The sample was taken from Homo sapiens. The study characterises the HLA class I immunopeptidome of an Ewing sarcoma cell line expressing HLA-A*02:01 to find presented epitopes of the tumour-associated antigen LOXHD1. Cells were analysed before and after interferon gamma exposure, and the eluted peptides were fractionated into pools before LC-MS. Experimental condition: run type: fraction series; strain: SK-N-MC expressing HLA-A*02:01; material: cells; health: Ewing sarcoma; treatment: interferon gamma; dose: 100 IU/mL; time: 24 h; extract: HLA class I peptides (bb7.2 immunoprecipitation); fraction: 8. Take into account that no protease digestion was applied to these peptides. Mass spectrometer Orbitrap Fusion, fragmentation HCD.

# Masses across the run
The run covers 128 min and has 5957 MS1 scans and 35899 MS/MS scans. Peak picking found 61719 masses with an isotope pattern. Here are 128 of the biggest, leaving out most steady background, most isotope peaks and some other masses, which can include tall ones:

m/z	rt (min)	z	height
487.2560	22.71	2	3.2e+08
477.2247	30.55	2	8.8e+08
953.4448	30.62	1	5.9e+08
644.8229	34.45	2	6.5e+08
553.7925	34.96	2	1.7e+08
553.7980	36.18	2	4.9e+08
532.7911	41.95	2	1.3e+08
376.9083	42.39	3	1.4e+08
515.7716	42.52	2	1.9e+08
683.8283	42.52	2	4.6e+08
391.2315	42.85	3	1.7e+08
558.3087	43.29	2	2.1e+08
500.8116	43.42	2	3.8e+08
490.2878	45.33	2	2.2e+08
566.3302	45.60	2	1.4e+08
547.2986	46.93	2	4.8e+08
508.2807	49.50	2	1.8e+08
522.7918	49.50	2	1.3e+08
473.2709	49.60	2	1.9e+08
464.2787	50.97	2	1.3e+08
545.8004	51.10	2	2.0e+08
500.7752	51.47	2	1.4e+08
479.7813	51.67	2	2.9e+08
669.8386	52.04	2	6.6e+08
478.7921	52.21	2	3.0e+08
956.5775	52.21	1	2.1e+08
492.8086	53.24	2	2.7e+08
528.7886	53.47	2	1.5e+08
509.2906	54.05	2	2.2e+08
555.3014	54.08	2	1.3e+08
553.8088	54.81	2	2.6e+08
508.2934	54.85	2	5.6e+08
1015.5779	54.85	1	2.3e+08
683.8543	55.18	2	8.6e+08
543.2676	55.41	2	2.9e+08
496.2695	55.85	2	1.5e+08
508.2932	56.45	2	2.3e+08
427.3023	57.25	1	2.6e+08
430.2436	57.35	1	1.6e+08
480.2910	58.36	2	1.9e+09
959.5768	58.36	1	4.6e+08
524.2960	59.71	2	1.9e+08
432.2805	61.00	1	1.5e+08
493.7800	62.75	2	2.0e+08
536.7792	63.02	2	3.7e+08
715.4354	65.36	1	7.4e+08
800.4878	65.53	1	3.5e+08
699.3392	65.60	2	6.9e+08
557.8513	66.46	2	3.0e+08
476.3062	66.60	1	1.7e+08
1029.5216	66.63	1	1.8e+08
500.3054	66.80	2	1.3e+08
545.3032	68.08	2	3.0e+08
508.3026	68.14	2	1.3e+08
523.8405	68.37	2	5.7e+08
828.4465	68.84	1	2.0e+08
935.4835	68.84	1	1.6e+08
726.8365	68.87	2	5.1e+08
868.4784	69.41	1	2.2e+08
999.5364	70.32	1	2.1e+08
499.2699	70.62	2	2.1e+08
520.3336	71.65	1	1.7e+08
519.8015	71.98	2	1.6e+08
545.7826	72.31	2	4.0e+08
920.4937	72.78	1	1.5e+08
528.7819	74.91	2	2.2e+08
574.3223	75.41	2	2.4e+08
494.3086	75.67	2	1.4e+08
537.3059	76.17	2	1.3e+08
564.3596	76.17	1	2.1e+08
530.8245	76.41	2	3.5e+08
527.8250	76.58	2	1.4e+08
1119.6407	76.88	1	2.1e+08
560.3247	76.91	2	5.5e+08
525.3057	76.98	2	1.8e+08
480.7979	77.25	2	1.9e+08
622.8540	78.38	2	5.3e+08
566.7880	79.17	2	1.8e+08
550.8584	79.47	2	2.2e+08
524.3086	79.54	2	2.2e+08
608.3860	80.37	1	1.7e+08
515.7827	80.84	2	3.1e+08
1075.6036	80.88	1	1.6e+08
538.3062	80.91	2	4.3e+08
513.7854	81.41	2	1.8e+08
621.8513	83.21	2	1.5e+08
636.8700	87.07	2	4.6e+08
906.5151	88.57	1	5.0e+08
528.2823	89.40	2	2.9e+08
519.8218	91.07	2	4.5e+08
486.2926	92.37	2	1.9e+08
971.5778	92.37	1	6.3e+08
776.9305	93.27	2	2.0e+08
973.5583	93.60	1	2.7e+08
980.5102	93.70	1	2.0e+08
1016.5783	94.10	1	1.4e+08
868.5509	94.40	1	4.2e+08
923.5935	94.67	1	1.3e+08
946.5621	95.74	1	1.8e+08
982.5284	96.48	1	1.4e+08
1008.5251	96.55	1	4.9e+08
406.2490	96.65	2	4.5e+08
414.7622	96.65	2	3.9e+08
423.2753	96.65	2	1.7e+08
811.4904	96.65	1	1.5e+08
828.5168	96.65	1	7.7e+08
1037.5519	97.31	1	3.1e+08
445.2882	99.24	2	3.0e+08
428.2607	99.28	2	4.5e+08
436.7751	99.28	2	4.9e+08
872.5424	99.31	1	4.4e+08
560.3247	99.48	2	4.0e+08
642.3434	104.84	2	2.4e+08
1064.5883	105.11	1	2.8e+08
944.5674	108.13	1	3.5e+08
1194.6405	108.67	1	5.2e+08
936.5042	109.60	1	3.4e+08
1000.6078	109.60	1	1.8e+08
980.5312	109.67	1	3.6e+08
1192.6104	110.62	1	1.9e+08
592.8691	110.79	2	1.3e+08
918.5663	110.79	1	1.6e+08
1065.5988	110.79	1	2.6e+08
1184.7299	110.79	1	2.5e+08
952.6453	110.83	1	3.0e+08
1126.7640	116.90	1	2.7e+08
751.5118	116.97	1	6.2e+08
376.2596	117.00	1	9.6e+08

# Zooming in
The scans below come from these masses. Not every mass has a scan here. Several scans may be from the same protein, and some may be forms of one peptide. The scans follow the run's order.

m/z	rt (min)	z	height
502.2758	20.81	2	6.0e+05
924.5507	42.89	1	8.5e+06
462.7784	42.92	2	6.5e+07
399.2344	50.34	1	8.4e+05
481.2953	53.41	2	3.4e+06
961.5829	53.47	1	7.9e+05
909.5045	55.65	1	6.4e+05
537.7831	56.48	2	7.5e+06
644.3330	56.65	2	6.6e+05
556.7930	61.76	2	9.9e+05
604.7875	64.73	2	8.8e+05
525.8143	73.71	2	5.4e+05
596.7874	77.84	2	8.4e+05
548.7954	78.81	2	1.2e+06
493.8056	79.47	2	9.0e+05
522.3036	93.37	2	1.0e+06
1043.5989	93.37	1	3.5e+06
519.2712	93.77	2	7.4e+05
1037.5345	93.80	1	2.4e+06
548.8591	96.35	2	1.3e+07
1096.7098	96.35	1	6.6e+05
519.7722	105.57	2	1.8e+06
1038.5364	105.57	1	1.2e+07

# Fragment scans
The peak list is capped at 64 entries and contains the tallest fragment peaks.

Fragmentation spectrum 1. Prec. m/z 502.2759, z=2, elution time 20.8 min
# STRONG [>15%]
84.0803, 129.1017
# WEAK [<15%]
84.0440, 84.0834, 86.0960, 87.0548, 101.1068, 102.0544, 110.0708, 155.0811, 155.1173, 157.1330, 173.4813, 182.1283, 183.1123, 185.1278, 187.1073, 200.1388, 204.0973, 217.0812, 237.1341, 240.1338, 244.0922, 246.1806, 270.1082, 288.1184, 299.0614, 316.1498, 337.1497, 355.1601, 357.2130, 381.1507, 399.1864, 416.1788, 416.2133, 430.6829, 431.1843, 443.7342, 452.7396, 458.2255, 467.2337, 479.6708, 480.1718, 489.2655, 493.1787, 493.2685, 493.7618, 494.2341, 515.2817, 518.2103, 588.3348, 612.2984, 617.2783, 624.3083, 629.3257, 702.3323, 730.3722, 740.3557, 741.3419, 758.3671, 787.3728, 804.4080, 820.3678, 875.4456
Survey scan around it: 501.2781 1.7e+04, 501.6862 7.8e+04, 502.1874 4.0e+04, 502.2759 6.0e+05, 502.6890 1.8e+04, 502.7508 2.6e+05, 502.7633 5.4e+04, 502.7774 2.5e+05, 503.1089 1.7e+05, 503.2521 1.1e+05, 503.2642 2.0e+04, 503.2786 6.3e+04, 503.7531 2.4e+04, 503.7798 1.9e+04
Peak identities:
m/z 84.0440: imm. E-18
m/z 84.0803: imm. K-17
m/z 87.0548: imm. N
m/z 101.1068: a1
m/z 102.0544: imm. E
m/z 182.1283: b2-18
m/z 183.1123: b2-17
m/z 200.1388: b2
m/z 246.1806: y2
m/z 270.1082: ATD-18 internal
m/z 288.1184: ATD internal
m/z 316.1498: TDV internal
m/z 357.2130: y3-18
m/z 399.1864: b4-17
m/z 416.2133: b4
m/z 443.7342: b8^2
m/z 489.2655: y4
m/z 493.2685: precursor-18^2
m/z 493.7618: precursor-17^2
m/z 515.2817: b5
m/z 588.3348: y5
m/z 612.2984: b6-17
m/z 629.3257: b6
m/z 730.3722: a7
m/z 740.3557: b7-18
m/z 741.3419: b7-17
m/z 758.3671: b7
m/z 804.4080: y7
m/z 875.4456: y8
Candidate peptides:
1. KATDVNEKV (prob. 99%)
Protein: Acidic amino acid decarboxylase GADL1 (GADL1, Q6ZQY3)

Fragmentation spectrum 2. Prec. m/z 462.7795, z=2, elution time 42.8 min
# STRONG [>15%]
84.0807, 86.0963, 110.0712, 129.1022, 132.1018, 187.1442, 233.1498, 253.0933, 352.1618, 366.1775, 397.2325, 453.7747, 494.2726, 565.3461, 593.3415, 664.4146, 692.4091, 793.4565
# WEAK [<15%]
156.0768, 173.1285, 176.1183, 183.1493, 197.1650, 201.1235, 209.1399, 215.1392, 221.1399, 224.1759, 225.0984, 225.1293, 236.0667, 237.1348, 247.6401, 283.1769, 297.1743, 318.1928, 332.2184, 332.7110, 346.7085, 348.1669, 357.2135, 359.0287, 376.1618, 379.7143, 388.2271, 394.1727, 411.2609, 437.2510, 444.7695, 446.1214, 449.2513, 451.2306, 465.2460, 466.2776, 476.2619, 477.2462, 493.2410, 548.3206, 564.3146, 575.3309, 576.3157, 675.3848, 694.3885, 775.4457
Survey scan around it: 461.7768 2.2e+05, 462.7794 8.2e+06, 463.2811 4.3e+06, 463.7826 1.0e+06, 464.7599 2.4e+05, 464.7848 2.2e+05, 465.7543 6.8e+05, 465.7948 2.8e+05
Peak identities:
m/z 84.0807: imm. K-17
m/z 86.0963: imm. L/I
m/z 110.0712: imm. H
m/z 132.1018: y1
m/z 173.1285: VT-28 internal
m/z 201.1235: VT internal
m/z 209.1399: HV-28 internal
m/z 215.1392: y2-18
m/z 224.1759: b2-18
m/z 225.0984: DH-28 internal
m/z 233.1498: y2
m/z 237.1348: HV internal
m/z 247.6401: b4^2
m/z 253.0933: DH internal
m/z 297.1743: b5^2
m/z 332.2184: y3
m/z 346.7085: b6^2
m/z 352.1618: DHV internal
m/z 357.2135: b3
m/z 366.1775: LDH internal
m/z 388.2271: b7-18^2
m/z 397.2325: b7^2
m/z 437.2510: HVVT internal
m/z 451.2306: DHVV internal
m/z 453.7747: precursor-18^2
m/z 465.2460: LDHV internal
m/z 466.2776: a4
m/z 476.2619: b4-18
m/z 477.2462: b4-17
m/z 494.2726: b4
m/z 565.3461: a5
m/z 575.3309: b5-18
m/z 576.3157: b5-17
m/z 593.3415: b5
m/z 664.4146: a6
m/z 675.3848: b6-17
m/z 692.4091: b6
m/z 775.4457: b7-18
m/z 793.4565: b7
Candidate peptides:
1. KLDHVVTI (prob. 95%)
Protein: Protein arginine N-methyltransferase 1 (PRMT1, Q99873)

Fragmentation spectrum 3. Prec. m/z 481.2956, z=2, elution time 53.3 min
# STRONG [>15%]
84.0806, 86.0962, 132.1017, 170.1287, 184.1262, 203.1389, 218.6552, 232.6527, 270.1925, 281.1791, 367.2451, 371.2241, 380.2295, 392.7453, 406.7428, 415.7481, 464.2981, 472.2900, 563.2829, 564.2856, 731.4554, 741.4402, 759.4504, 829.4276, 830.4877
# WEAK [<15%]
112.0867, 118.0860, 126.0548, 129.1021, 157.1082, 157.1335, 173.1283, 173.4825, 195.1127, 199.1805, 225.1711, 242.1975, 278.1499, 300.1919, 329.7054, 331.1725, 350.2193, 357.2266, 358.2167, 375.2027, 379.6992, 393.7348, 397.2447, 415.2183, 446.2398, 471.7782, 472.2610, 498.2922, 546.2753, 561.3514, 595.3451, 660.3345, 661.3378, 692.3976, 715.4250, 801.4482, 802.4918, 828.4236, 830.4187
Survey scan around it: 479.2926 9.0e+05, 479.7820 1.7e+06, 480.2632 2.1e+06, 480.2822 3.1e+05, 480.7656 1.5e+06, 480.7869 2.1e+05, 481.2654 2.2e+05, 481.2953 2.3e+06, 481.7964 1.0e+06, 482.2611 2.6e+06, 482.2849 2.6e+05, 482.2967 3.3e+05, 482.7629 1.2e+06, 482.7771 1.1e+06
Peak identities:
m/z 86.0962: imm. L/I
m/z 112.0867: imm. R-17
m/z 232.6527: b4^2
m/z 242.1975: a2
m/z 270.1925: b2
m/z 281.1791: b5^2
m/z 300.1919: y3
m/z 350.2193: b3-17
m/z 367.2451: b3
m/z 464.2981: b4
m/z 472.2900: precursor-18^2
m/z 498.2922: y5
m/z 561.3514: b5
m/z 595.3451: y6
m/z 692.3976: y7
Candidate peptides:
1. RLPPPTLAP (prob. 65%)
Protein: Brother of CDO (BOC, Q9BWV1), if the peptide is right
Apparently also in the isolation window: KTFDAPPAL [z=2] - y1 132.1017, y2 203.1389, y4 397.2447, b5 563.2829, b6 660.3345, b8 828.4236

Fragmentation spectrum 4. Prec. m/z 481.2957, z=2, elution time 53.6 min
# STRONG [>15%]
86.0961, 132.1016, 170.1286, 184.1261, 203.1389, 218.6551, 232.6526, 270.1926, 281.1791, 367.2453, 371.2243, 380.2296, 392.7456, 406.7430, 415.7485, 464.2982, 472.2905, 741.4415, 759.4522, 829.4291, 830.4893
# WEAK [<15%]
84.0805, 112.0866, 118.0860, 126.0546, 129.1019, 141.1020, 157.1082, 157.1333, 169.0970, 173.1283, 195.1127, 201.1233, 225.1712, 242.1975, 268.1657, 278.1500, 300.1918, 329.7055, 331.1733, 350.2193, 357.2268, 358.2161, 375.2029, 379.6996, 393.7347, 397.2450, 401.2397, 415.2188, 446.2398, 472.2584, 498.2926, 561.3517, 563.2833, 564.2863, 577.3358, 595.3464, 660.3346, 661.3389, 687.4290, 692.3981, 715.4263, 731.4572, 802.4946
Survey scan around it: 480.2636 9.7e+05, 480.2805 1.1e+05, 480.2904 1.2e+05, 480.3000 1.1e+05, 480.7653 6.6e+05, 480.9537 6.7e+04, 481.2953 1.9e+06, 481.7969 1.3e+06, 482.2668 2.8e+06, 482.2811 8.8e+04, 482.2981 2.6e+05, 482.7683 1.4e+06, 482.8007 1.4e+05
Peak identities:
m/z 86.0961: imm. L/I
m/z 112.0866: imm. R-17
m/z 169.0970: y2-18
m/z 232.6526: b4^2
m/z 242.1975: a2
m/z 270.1926: b2
m/z 281.1791: b5^2
m/z 300.1918: y3
m/z 350.2193: b3-17
m/z 367.2453: b3
m/z 401.2397: y4
m/z 464.2982: b4
m/z 472.2905: precursor-18^2
m/z 498.2926: y5
m/z 561.3517: b5
m/z 577.3358: y6-18
m/z 595.3464: y6
m/z 692.3981: y7
Candidate peptides:
1. RLPPPTLAP (prob. 85%)
Protein: Brother of CDO (BOC, Q9BWV1)

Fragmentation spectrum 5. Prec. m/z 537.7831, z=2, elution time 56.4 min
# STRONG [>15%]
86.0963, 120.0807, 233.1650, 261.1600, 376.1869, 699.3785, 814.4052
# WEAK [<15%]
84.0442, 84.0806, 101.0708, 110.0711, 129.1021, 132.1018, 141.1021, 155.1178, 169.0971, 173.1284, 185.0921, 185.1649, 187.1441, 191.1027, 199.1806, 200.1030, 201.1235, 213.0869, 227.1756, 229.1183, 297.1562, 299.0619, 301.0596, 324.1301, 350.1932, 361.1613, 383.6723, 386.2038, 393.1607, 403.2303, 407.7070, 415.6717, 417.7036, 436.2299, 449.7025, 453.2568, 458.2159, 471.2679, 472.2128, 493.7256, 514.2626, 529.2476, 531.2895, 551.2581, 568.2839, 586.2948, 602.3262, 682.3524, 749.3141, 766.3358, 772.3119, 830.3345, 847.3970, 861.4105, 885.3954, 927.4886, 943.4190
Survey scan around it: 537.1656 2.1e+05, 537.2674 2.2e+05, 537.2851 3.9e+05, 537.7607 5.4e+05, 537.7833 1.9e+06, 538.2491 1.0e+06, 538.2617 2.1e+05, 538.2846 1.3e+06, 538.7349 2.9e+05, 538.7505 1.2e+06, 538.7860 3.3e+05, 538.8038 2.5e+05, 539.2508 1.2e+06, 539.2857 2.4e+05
Peak identities:
m/z 84.0442: imm. Q-17
m/z 86.0963: imm. L/I
m/z 101.0708: imm. Q
m/z 120.0807: imm. F
m/z 132.1018: y1
m/z 141.1021: PA-28 internal
m/z 169.0971: PA internal
m/z 185.0921: DP-28 internal
m/z 200.1030: AQ internal
m/z 213.0869: DP internal
m/z 229.1183: y2-18
m/z 233.1650: a2
m/z 261.1600: b2
m/z 297.1562: PAQ internal
m/z 350.1932: y6^2
m/z 376.1869: b3
m/z 386.2038: y3-17
m/z 403.2303: y3
m/z 407.7070: y7^2
m/z 453.2568: PAQR internal
m/z 514.2626: y4-17
m/z 531.2895: y4
m/z 568.2839: PAQRD internal
m/z 602.3262: y5
m/z 682.3524: y6-17
m/z 699.3785: y6
m/z 814.4052: y7
m/z 927.4886: y8
Candidate peptides:
1. FLDPAQRDL (prob. 99%)
Protein: Zinc finger protein 14 homolog (ZFP14, Q9HCL3)

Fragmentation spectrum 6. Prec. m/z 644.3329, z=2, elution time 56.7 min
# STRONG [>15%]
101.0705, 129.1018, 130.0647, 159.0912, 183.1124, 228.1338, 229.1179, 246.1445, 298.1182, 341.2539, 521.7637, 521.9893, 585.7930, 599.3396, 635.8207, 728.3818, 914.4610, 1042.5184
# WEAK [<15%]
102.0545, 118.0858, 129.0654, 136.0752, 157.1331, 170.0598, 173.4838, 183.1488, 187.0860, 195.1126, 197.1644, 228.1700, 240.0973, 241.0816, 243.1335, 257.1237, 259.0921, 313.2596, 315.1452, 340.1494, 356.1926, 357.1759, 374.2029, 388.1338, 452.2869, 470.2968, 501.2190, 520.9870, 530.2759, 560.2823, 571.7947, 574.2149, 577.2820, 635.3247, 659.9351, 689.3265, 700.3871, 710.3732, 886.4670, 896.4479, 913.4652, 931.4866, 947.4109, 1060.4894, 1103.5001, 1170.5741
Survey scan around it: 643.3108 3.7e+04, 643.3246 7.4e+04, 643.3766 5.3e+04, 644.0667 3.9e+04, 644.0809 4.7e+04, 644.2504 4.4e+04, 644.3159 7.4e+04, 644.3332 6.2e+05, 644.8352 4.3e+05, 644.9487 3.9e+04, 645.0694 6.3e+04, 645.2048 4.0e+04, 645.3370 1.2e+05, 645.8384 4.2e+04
Peak identities:
m/z 101.0705: imm. Q
m/z 102.0545: imm. E
m/z 118.0858: y1
m/z 159.0912: imm. W
m/z 228.1338: y2-18
m/z 228.1700: b2
m/z 229.1179: y2-17
m/z 241.0816: EE-18 internal
m/z 243.1335: IE internal
m/z 246.1445: y2
m/z 257.1237: QQ internal
m/z 259.0921: EE internal
m/z 313.2596: a3
m/z 315.1452: WQ internal
m/z 341.2539: b3
m/z 356.1926: y3-18
m/z 357.1759: y3-17
m/z 374.2029: y3
m/z 388.1338: EEE internal
m/z 452.2869: b4-18
m/z 470.2968: b4
m/z 501.2190: IEEE internal
m/z 521.7637: b8^2
m/z 560.2823: y4
m/z 574.2149: EEEW internal
m/z 577.2820: b9-17^2
m/z 585.7930: b9^2
m/z 599.3396: b5
m/z 635.3247: precursor-18^2
m/z 635.8207: precursor-17^2
m/z 689.3265: y5
m/z 700.3871: a6
m/z 710.3732: b6-18
m/z 728.3818: b6
m/z 886.4670: a7
m/z 896.4479: b7-18
m/z 914.4610: b7
m/z 947.4109: y7
m/z 1042.5184: b8
m/z 1060.4894: y8
m/z 1170.5741: b9
Candidate peptides:
1. KVIEEEWQQV (prob. 99%)
Protein: Lamina-associated polypeptide 2, isoform alpha (TMPO, P42166)

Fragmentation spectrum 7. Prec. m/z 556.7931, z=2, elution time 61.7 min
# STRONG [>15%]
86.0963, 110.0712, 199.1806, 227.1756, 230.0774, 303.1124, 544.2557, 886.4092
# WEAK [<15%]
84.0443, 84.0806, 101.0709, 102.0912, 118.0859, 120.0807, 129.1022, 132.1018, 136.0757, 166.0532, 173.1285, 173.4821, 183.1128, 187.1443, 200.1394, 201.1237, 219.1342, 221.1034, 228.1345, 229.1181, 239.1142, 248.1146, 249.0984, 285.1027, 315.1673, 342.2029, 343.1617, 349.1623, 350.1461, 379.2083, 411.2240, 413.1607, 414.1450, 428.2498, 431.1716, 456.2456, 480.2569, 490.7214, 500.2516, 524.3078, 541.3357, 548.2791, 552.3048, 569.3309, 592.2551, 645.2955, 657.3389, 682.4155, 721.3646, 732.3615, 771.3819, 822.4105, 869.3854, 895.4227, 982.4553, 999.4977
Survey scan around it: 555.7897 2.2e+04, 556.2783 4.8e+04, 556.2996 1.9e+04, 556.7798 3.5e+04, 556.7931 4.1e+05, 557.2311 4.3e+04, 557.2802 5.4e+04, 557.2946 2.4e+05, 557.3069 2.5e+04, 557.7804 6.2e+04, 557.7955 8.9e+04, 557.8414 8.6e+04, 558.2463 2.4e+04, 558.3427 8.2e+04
Peak identities:
m/z 84.0443: imm. Q-17
m/z 86.0963: imm. L/I
m/z 101.0709: imm. Q
m/z 110.0712: imm. H
m/z 166.0532: y1
m/z 199.1806: a2
m/z 200.1394: NI-28 internal
m/z 201.1237: LD-28 internal
m/z 227.1756: b2
m/z 228.1345: NI internal
m/z 229.1181: LD internal
m/z 230.0774: DN internal
m/z 239.1142: y2-64
m/z 285.1027: y2-18
m/z 303.1124: y2
m/z 342.2029: b3
m/z 343.1617: LDN internal
m/z 379.2083: IQH internal
m/z 413.1607: y3-18
m/z 414.1450: y3-17
m/z 428.2498: a4
m/z 431.1716: y3
m/z 456.2456: b4
m/z 480.2569: y4-64
m/z 500.2516: y8^2
m/z 541.3357: a5
m/z 544.2557: y4
m/z 548.2791: precursor-17^2
m/z 552.3048: b5-17
m/z 569.3309: b5
m/z 657.3389: y5
m/z 682.4155: b6
m/z 771.3819: y6
m/z 822.4105: y7-64
m/z 869.3854: y7-17
m/z 886.4092: y7
m/z 999.4977: y8
Candidate peptides:
1. LLDNIIQHM[+15.9949] (prob. 99%)
Protein: E3 SUMO-protein ligase KIAA1586 (KIAA1586, Q9HCI6)

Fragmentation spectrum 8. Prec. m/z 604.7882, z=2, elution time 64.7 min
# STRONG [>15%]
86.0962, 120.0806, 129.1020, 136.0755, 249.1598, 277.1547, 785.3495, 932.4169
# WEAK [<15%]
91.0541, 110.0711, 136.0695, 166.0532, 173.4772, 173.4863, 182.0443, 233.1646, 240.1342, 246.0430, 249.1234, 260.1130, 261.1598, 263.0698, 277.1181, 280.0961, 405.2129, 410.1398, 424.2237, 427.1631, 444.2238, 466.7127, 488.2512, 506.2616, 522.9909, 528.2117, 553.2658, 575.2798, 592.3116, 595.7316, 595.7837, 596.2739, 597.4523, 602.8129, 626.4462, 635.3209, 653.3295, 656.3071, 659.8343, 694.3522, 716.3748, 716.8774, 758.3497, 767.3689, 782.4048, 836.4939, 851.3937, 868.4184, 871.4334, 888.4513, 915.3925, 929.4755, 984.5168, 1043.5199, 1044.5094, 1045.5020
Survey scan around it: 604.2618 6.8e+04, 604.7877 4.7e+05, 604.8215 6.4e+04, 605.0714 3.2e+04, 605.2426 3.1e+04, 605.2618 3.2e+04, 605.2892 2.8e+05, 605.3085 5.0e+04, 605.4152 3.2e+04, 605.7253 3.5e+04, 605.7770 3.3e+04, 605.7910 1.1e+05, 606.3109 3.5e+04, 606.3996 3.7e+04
Peak identities:
m/z 86.0962: imm. L/I
m/z 120.0806: imm. F
m/z 136.0755: imm. Y
m/z 166.0532: y1
m/z 233.1646: LF-28 internal
m/z 249.1234: TF internal
m/z 249.1598: a2
m/z 261.1598: LF internal
m/z 263.0698: y2-17
m/z 277.1181: FE internal
m/z 277.1547: b2
m/z 280.0961: y2
m/z 405.2129: FEK internal
m/z 410.1398: y3-17
m/z 424.2237: b3
m/z 427.1631: y3
m/z 466.7127: y7^2
m/z 506.2616: FEKT internal
m/z 528.2117: y4
m/z 553.2658: b4
m/z 592.3116: y5-64
m/z 595.7837: precursor-18^2
m/z 596.2739: precursor-17^2
m/z 656.3071: y5
m/z 782.4048: b6
m/z 785.3495: y6
m/z 868.4184: y7-64
m/z 915.3925: y7-17
m/z 929.4755: b7
m/z 932.4169: y7
m/z 1043.5199: b8
m/z 1045.5020: y8
Candidate peptides:
1. YLFEKTFNM[+15.9949] (prob. 99%)
Protein: Heparan-sulfate 6-O-sulfotransferase 2 (HS6ST2, Q96MM7)

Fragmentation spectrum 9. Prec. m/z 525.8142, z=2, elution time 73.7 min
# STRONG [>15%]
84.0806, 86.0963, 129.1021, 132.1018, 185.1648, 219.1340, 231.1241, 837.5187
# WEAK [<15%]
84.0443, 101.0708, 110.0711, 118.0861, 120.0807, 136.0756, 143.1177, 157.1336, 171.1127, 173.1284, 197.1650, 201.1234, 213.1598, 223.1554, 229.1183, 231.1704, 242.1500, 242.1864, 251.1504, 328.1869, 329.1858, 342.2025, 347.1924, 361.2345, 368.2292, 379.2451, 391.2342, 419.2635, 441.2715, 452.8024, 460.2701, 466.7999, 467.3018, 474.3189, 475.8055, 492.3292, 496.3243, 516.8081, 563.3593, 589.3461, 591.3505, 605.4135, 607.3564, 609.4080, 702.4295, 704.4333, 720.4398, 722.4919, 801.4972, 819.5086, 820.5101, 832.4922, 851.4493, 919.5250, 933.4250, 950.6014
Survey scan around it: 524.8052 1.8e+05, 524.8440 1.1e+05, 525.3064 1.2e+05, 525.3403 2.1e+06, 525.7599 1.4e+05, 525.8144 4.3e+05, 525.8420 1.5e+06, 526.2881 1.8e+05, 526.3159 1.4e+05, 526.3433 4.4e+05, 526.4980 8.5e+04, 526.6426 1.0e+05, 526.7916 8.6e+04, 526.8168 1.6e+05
Peak identities:
m/z 84.0443: imm. Q-17
m/z 84.0806: imm. K-17
m/z 86.0963: imm. L/I
m/z 101.0708: imm. Q
m/z 132.1018: y1
m/z 136.0756: imm. Y
m/z 201.1234: y2-18
m/z 219.1340: y2
m/z 231.1241: b4-17^2
m/z 329.1858: y3-18
m/z 347.1924: y3
m/z 391.2342: b3
m/z 516.8081: precursor-18^2
m/z 563.3593: a5
m/z 591.3505: b5
m/z 704.4333: b6
m/z 832.4922: b7
m/z 919.5250: b8
Candidate peptides:
1. KVYSLIQSL (prob. 99%)
Protein: Inositol hexakisphosphate and diphosphoinositol-pentakisphosphate kinase 2 (PPIP5K2, O43314)
Apparently also in the isolation window: VLDIIKHIV [z=2] - y1 118.0861, b2 213.1598, y2 231.1704, b3 328.1869, y3 368.2292, b4 441.2715, y4 496.3243, y5 609.4080, y6 722.4919, b7 819.5086, y7 837.5187, y8 950.6014

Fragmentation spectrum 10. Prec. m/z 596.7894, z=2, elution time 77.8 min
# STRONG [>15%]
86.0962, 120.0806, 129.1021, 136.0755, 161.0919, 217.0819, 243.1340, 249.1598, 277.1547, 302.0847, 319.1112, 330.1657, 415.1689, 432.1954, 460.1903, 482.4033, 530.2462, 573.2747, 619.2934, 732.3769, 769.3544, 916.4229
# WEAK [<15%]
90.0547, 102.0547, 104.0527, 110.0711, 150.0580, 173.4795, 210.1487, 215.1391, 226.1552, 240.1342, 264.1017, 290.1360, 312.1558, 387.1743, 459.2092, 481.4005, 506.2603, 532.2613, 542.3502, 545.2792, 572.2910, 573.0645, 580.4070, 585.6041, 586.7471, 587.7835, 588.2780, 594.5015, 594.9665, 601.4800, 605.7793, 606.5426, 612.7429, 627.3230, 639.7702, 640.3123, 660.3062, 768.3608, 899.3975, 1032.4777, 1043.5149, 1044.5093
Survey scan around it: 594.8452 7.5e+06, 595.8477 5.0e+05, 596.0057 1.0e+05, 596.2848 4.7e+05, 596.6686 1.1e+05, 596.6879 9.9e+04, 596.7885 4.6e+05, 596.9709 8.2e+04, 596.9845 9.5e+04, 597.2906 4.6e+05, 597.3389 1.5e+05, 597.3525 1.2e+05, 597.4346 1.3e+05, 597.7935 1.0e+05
Relative to scan 8, this peptide measures about 16.00 Da lighter. Shared peaks include that scan's b2 and b8. Moved by the same mass: that scan's y1 to 150.0580, y2 to 264.1017, y5 to 640.3123, y6 to 769.3544, y7 to 916.4229.
Peak identities:
m/z 86.0962: imm. L/I
m/z 102.0547: imm. E
m/z 104.0527: imm. M
m/z 120.0806: imm. F
m/z 136.0755: imm. Y
m/z 150.0580: y1
m/z 249.1598: a2
m/z 264.1017: y2
m/z 277.1547: b2
m/z 506.2603: FEKT internal
m/z 587.7835: precursor-18^2
m/z 588.2780: precursor-17^2
m/z 640.3123: y5
m/z 769.3544: y6
m/z 899.3975: y7-17
m/z 916.4229: y7
m/z 1043.5149: b8
Candidate peptides:
1. YLFEKTFNM (prob. 99%)
Protein: Heparan-sulfate 6-O-sulfotransferase 2 (HS6ST2, Q96MM7)

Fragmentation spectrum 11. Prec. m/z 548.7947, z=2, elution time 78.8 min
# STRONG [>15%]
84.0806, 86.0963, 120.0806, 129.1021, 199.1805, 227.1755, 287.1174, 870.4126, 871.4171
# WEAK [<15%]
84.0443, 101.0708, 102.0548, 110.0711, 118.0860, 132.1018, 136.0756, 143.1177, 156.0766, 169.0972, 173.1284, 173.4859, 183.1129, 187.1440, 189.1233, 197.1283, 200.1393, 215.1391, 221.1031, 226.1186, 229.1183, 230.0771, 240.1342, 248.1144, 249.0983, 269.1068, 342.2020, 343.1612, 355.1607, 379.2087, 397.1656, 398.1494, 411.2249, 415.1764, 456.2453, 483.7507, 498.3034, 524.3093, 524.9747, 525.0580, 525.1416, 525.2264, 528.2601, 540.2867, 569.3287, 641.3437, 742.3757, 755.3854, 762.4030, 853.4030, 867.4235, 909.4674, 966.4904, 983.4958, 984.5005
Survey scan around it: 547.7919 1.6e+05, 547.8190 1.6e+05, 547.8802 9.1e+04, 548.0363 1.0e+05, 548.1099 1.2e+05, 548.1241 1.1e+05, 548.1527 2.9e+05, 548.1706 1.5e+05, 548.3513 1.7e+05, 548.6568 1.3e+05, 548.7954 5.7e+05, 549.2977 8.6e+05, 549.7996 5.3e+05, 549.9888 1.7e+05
Compared with scan 7, the neutral mass is about 16.00 Da lighter. Shared peaks include scan 7's b2, b3, b4 and b5. Shifted by that mass: that scan's y2 to 287.1174, y3 to 415.1764, y4 to 528.2601, y5 to 641.3437, y6 to 755.3854.
Peak identities:
m/z 84.0443: imm. Q-17
m/z 86.0963: imm. L/I
m/z 101.0708: imm. Q
m/z 110.0711: imm. H
m/z 199.1805: a2
m/z 227.1755: b2
m/z 229.1183: LD internal
m/z 230.0771: DN internal
m/z 269.1068: y2-18
m/z 287.1174: y2
m/z 342.2020: b3
m/z 343.1612: LDN internal
m/z 379.2087: IQH internal
m/z 397.1656: y3-18
m/z 398.1494: y3-17
m/z 415.1764: y3
m/z 456.2453: b4
m/z 528.2601: y4
m/z 540.2867: precursor-17^2
m/z 569.3287: b5
m/z 641.3437: y5
m/z 755.3854: y6
m/z 870.4126: y7
m/z 983.4958: y8
Candidate peptides:
1. LLDNIIQHM (prob. 99%)
Protein: E3 SUMO-protein ligase KIAA1586 (KIAA1586, Q9HCI6)

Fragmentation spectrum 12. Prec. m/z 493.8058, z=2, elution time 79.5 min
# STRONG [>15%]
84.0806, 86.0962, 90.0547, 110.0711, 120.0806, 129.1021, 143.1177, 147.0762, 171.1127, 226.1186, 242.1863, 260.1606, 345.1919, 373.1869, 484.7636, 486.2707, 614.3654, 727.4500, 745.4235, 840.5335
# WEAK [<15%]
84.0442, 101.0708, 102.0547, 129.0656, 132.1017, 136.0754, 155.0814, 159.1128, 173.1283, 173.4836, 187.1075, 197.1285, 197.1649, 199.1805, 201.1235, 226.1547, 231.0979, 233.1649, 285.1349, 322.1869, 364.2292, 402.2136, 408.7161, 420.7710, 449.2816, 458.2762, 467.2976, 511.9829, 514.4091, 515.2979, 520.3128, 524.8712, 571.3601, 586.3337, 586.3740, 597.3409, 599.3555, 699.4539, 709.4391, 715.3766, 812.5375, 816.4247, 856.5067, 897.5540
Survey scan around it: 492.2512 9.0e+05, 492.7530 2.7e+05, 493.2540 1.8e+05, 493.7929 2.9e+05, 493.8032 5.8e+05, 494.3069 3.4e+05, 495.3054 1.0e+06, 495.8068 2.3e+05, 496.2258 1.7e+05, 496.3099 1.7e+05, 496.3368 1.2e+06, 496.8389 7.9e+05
Peak identities:
m/z 84.0806: imm. K-17
m/z 86.0962: imm. L/I
m/z 90.0547: y1
m/z 120.0806: imm. F
m/z 129.0656: y2-18
m/z 147.0762: y2
m/z 155.0814: PG internal
m/z 226.1186: PGA internal
m/z 242.1863: b2
m/z 260.1606: y3
m/z 364.2292: b7^2
m/z 373.1869: PGAF internal
m/z 420.7710: b8^2
m/z 449.2816: b9^2
m/z 467.2976: b5
m/z 486.2707: PGAFI internal
m/z 520.3128: y5
m/z 586.3740: a6
m/z 597.3409: b6-17
m/z 599.3555: PGAFIL internal
m/z 614.3654: b6
m/z 699.4539: a7
m/z 709.4391: b7-18
m/z 727.4500: b7
m/z 745.4235: y8
m/z 812.5375: a8
m/z 840.5335: b8
m/z 897.5540: b9
Candidate peptides:
1. KLPGAFILGA (prob. 99%)
Protein: Ester hydrolase C11orf54 (C11orf54, Q9H0W9)
Apparently also in the isolation window: GLTEALHFV [z=2] - b2 171.1127, y3 402.2136, y4 515.2979, y5 586.3337, y6 715.3766, y7 816.4247

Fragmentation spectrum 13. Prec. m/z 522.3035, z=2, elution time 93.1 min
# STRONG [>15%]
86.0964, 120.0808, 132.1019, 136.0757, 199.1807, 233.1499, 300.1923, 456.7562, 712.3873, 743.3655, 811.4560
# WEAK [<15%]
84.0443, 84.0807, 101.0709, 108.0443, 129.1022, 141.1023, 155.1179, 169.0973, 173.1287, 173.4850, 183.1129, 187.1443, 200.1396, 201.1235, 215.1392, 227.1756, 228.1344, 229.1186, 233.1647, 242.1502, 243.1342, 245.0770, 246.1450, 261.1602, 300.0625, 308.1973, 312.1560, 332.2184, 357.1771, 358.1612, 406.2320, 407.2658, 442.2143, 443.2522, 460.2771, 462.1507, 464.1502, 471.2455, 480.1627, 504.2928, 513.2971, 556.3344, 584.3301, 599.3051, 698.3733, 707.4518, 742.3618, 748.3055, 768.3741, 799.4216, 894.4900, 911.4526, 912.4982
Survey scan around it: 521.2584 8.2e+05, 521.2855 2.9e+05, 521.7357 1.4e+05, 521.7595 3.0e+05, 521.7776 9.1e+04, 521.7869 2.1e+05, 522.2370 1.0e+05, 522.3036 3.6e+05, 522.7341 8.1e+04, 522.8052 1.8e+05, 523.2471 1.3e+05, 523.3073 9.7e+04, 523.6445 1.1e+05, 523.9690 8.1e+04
Peak identities:
m/z 84.0443: imm. E-18
m/z 86.0964: imm. L/I
m/z 101.0709: imm. Q
m/z 132.1019: y1
m/z 173.1287: VT-28 internal
m/z 183.1129: VT-18 internal
m/z 199.1807: a2
m/z 200.1396: QV-28 internal
m/z 201.1235: VT internal
m/z 215.1392: y2-18
m/z 227.1756: b2
m/z 228.1344: QV internal
m/z 229.1186: DI internal
m/z 233.1499: y2
m/z 242.1502: IQ internal
m/z 243.1342: LE internal
m/z 245.0770: ED internal
m/z 332.2184: y3
m/z 357.1771: DIQ internal
m/z 358.1612: LED internal
m/z 443.2522: y4-17
m/z 460.2771: y4
m/z 471.2455: b4
m/z 513.2971: precursor-18^2
m/z 556.3344: y5-17
m/z 584.3301: b5
m/z 712.3873: b6
m/z 799.4216: y7-18
m/z 811.4560: b7
m/z 894.4900: b8-18
m/z 912.4982: b8
Candidate peptides:
1. ILEDIQVTL (prob. 99%)
Protein: Bifunctional glutamate/proline--tRNA ligase (EPRS1, P07814)

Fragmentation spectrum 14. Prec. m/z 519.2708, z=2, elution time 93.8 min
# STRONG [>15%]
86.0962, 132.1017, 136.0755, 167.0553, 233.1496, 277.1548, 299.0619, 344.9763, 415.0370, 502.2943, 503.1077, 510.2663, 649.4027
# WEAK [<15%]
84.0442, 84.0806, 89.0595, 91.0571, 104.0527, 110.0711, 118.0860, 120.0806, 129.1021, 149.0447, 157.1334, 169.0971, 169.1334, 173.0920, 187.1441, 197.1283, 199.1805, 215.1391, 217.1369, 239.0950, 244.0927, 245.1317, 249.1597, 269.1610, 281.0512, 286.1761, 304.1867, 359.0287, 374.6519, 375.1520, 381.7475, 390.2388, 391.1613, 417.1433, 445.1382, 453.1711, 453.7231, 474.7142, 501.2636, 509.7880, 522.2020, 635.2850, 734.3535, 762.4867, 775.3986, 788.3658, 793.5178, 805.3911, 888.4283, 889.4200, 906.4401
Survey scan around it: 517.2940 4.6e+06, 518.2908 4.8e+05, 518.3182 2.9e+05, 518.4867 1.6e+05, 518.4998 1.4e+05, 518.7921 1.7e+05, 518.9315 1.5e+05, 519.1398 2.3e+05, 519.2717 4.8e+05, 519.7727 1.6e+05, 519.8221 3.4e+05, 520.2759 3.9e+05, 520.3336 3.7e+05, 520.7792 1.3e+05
Peak identities:
m/z 84.0442: imm. E-18
m/z 86.0962: imm. L/I
m/z 104.0527: imm. M
m/z 120.0806: imm. F
m/z 132.1017: y1
m/z 215.1391: y2-18
m/z 217.1369: a2
m/z 233.1496: y2
m/z 245.1317: b2
m/z 286.1761: y3-18
m/z 304.1867: y3
m/z 391.1613: ENF internal
m/z 510.2663: precursor-18^2
m/z 522.2020: MENF internal
m/z 635.2850: b5
m/z 734.3535: b6
m/z 775.3986: y7-18
m/z 788.3658: b7-17
m/z 805.3911: b7
m/z 888.4283: b8-18
m/z 889.4200: b8-17
m/z 906.4401: b8
Candidate peptides:
1. IMENFVATL (prob. 99%)
Protein: Protein arginine N-methyltransferase 1 (PRMT1, Q99873)

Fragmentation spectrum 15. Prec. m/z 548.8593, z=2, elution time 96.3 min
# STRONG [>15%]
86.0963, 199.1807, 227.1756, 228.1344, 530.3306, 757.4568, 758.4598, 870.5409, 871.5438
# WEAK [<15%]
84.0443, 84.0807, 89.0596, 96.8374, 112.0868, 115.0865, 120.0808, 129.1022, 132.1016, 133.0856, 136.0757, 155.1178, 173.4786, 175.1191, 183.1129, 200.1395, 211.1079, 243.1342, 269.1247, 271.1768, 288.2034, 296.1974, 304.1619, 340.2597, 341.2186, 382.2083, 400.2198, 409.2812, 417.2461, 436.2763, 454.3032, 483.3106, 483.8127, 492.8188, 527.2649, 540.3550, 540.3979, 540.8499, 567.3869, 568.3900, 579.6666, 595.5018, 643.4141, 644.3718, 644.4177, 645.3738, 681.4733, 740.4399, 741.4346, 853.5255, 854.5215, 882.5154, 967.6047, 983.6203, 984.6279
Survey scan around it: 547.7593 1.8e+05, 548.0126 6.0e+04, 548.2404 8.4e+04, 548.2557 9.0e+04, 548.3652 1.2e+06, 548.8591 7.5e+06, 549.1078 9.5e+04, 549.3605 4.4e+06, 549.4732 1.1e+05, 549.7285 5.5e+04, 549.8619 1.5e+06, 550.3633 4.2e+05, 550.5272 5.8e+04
Peak identities:
m/z 84.0443: imm. E-18
m/z 86.0963: imm. L/I
m/z 112.0868: imm. R-17
m/z 132.1016: y1
m/z 199.1807: a2
m/z 200.1395: LN-28 internal
m/z 227.1756: b2
m/z 228.1344: LN internal
m/z 243.1342: IE internal
m/z 271.1768: y2-17
m/z 288.2034: y2
m/z 340.2597: b3
m/z 341.2186: LLN internal
m/z 400.2198: y3-17
m/z 417.2461: y3
m/z 454.3032: b4
m/z 483.3106: b8^2
m/z 530.3306: y4
m/z 567.3869: b5
m/z 643.4141: y5
m/z 757.4568: y6
m/z 870.5409: y7
m/z 983.6203: y8
Candidate peptides:
1. ILLNIIERL (prob. 99%)
Protein: Tuberin (TSC2, P49815)

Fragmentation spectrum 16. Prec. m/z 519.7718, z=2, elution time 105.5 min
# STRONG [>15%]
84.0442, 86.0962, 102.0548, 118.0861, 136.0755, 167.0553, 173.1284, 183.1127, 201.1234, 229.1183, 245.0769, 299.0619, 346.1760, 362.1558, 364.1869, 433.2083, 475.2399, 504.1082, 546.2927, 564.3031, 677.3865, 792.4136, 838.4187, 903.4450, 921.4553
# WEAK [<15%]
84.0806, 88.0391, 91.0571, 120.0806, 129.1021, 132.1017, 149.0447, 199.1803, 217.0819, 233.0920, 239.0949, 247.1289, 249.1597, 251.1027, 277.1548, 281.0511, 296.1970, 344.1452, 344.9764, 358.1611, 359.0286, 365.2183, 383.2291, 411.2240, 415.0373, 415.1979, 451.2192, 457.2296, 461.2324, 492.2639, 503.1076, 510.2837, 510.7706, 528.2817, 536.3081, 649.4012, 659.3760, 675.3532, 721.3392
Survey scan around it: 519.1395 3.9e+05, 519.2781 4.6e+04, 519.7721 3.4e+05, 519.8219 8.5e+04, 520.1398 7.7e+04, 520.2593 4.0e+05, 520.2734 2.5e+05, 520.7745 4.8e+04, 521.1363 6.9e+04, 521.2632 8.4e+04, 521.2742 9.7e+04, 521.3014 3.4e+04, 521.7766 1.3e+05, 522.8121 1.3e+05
Peak identities:
m/z 84.0442: imm. E-18
m/z 86.0962: imm. L/I
m/z 88.0391: imm. D
m/z 102.0548: imm. E
m/z 118.0861: y1
m/z 136.0755: imm. Y
m/z 173.1284: a2
m/z 183.1127: b2-18
m/z 201.1234: b2
m/z 217.0819: DE-28 internal
m/z 229.1183: y2-18
m/z 233.0920: YS-18 internal
m/z 245.0769: DE internal
m/z 247.1289: y2
m/z 249.1597: LY-28 internal
m/z 251.1027: YS internal
m/z 277.1548: LY internal
m/z 344.1452: y3-18
m/z 346.1760: b3-18
m/z 358.1611: LDE internal
m/z 362.1558: y3
m/z 364.1869: b3
m/z 433.2083: b4-18
m/z 451.2192: b4
m/z 457.2296: y4-18
m/z 475.2399: y4
m/z 510.7706: precursor-18^2
m/z 536.3081: a5
m/z 546.2927: b5-18
m/z 564.3031: b5
m/z 659.3760: b6-18
m/z 675.3532: y6
m/z 677.3865: b6
m/z 792.4136: b7
m/z 838.4187: y7
m/z 903.4450: b8-18
m/z 921.4553: b8
Candidate peptides:
1. SLYSILDEV (prob. 99%)
Protein: FSD1-like protein (FSD1L, Q9BXM9)

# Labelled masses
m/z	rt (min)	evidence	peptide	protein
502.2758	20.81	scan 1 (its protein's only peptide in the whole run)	KATDVNEKV	GADL1 (rests on one peptide)
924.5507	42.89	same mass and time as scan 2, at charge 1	KLDHVVTI	PRMT1
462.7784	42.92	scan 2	KLDHVVTI	PRMT1
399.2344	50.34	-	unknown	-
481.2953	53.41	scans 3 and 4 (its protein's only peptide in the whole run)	RLPPPTLAP	BOC (rests on one peptide)
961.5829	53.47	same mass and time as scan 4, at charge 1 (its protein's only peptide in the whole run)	RLPPPTLAP	BOC (rests on one peptide)
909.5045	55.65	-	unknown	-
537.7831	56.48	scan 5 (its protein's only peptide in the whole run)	FLDPAQRDL	ZFP14 (rests on one peptide)
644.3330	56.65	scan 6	KVIEEEWQQV	TMPO
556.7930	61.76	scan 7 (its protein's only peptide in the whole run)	LLDNIIQHM[+15.9949]	KIAA1586 (rests on one peptide)
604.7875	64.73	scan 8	YLFEKTFNM[+15.9949]	HS6ST2
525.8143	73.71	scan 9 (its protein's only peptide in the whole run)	KVYSLIQSL	PPIP5K2 (rests on one peptide)
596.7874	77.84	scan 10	YLFEKTFNM	HS6ST2
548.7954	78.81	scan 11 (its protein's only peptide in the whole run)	LLDNIIQHM	KIAA1586 (rests on one peptide)
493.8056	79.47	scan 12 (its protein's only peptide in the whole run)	KLPGAFILGA	C11orf54 (rests on one peptide)
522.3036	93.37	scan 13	ILEDIQVTL	EPRS1
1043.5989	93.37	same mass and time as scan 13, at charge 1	ILEDIQVTL	EPRS1
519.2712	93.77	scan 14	IMENFVATL	PRMT1
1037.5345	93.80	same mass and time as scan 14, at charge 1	IMENFVATL	PRMT1
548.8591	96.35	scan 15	ILLNIIERL	TSC2
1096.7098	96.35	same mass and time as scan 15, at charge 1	ILLNIIERL	TSC2
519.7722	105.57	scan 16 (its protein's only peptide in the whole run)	SLYSILDEV	FSD1L (rests on one peptide)
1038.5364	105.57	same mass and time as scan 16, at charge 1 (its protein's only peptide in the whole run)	SLYSILDEV	FSD1L (rests on one peptide)

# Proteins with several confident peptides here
- Scans 2 and 14: 2 peptides of Protein arginine N-methyltransferase 1 (PRMT1, Q99873). These scans cover residues 10-18 and 134-141 of its 371 residues.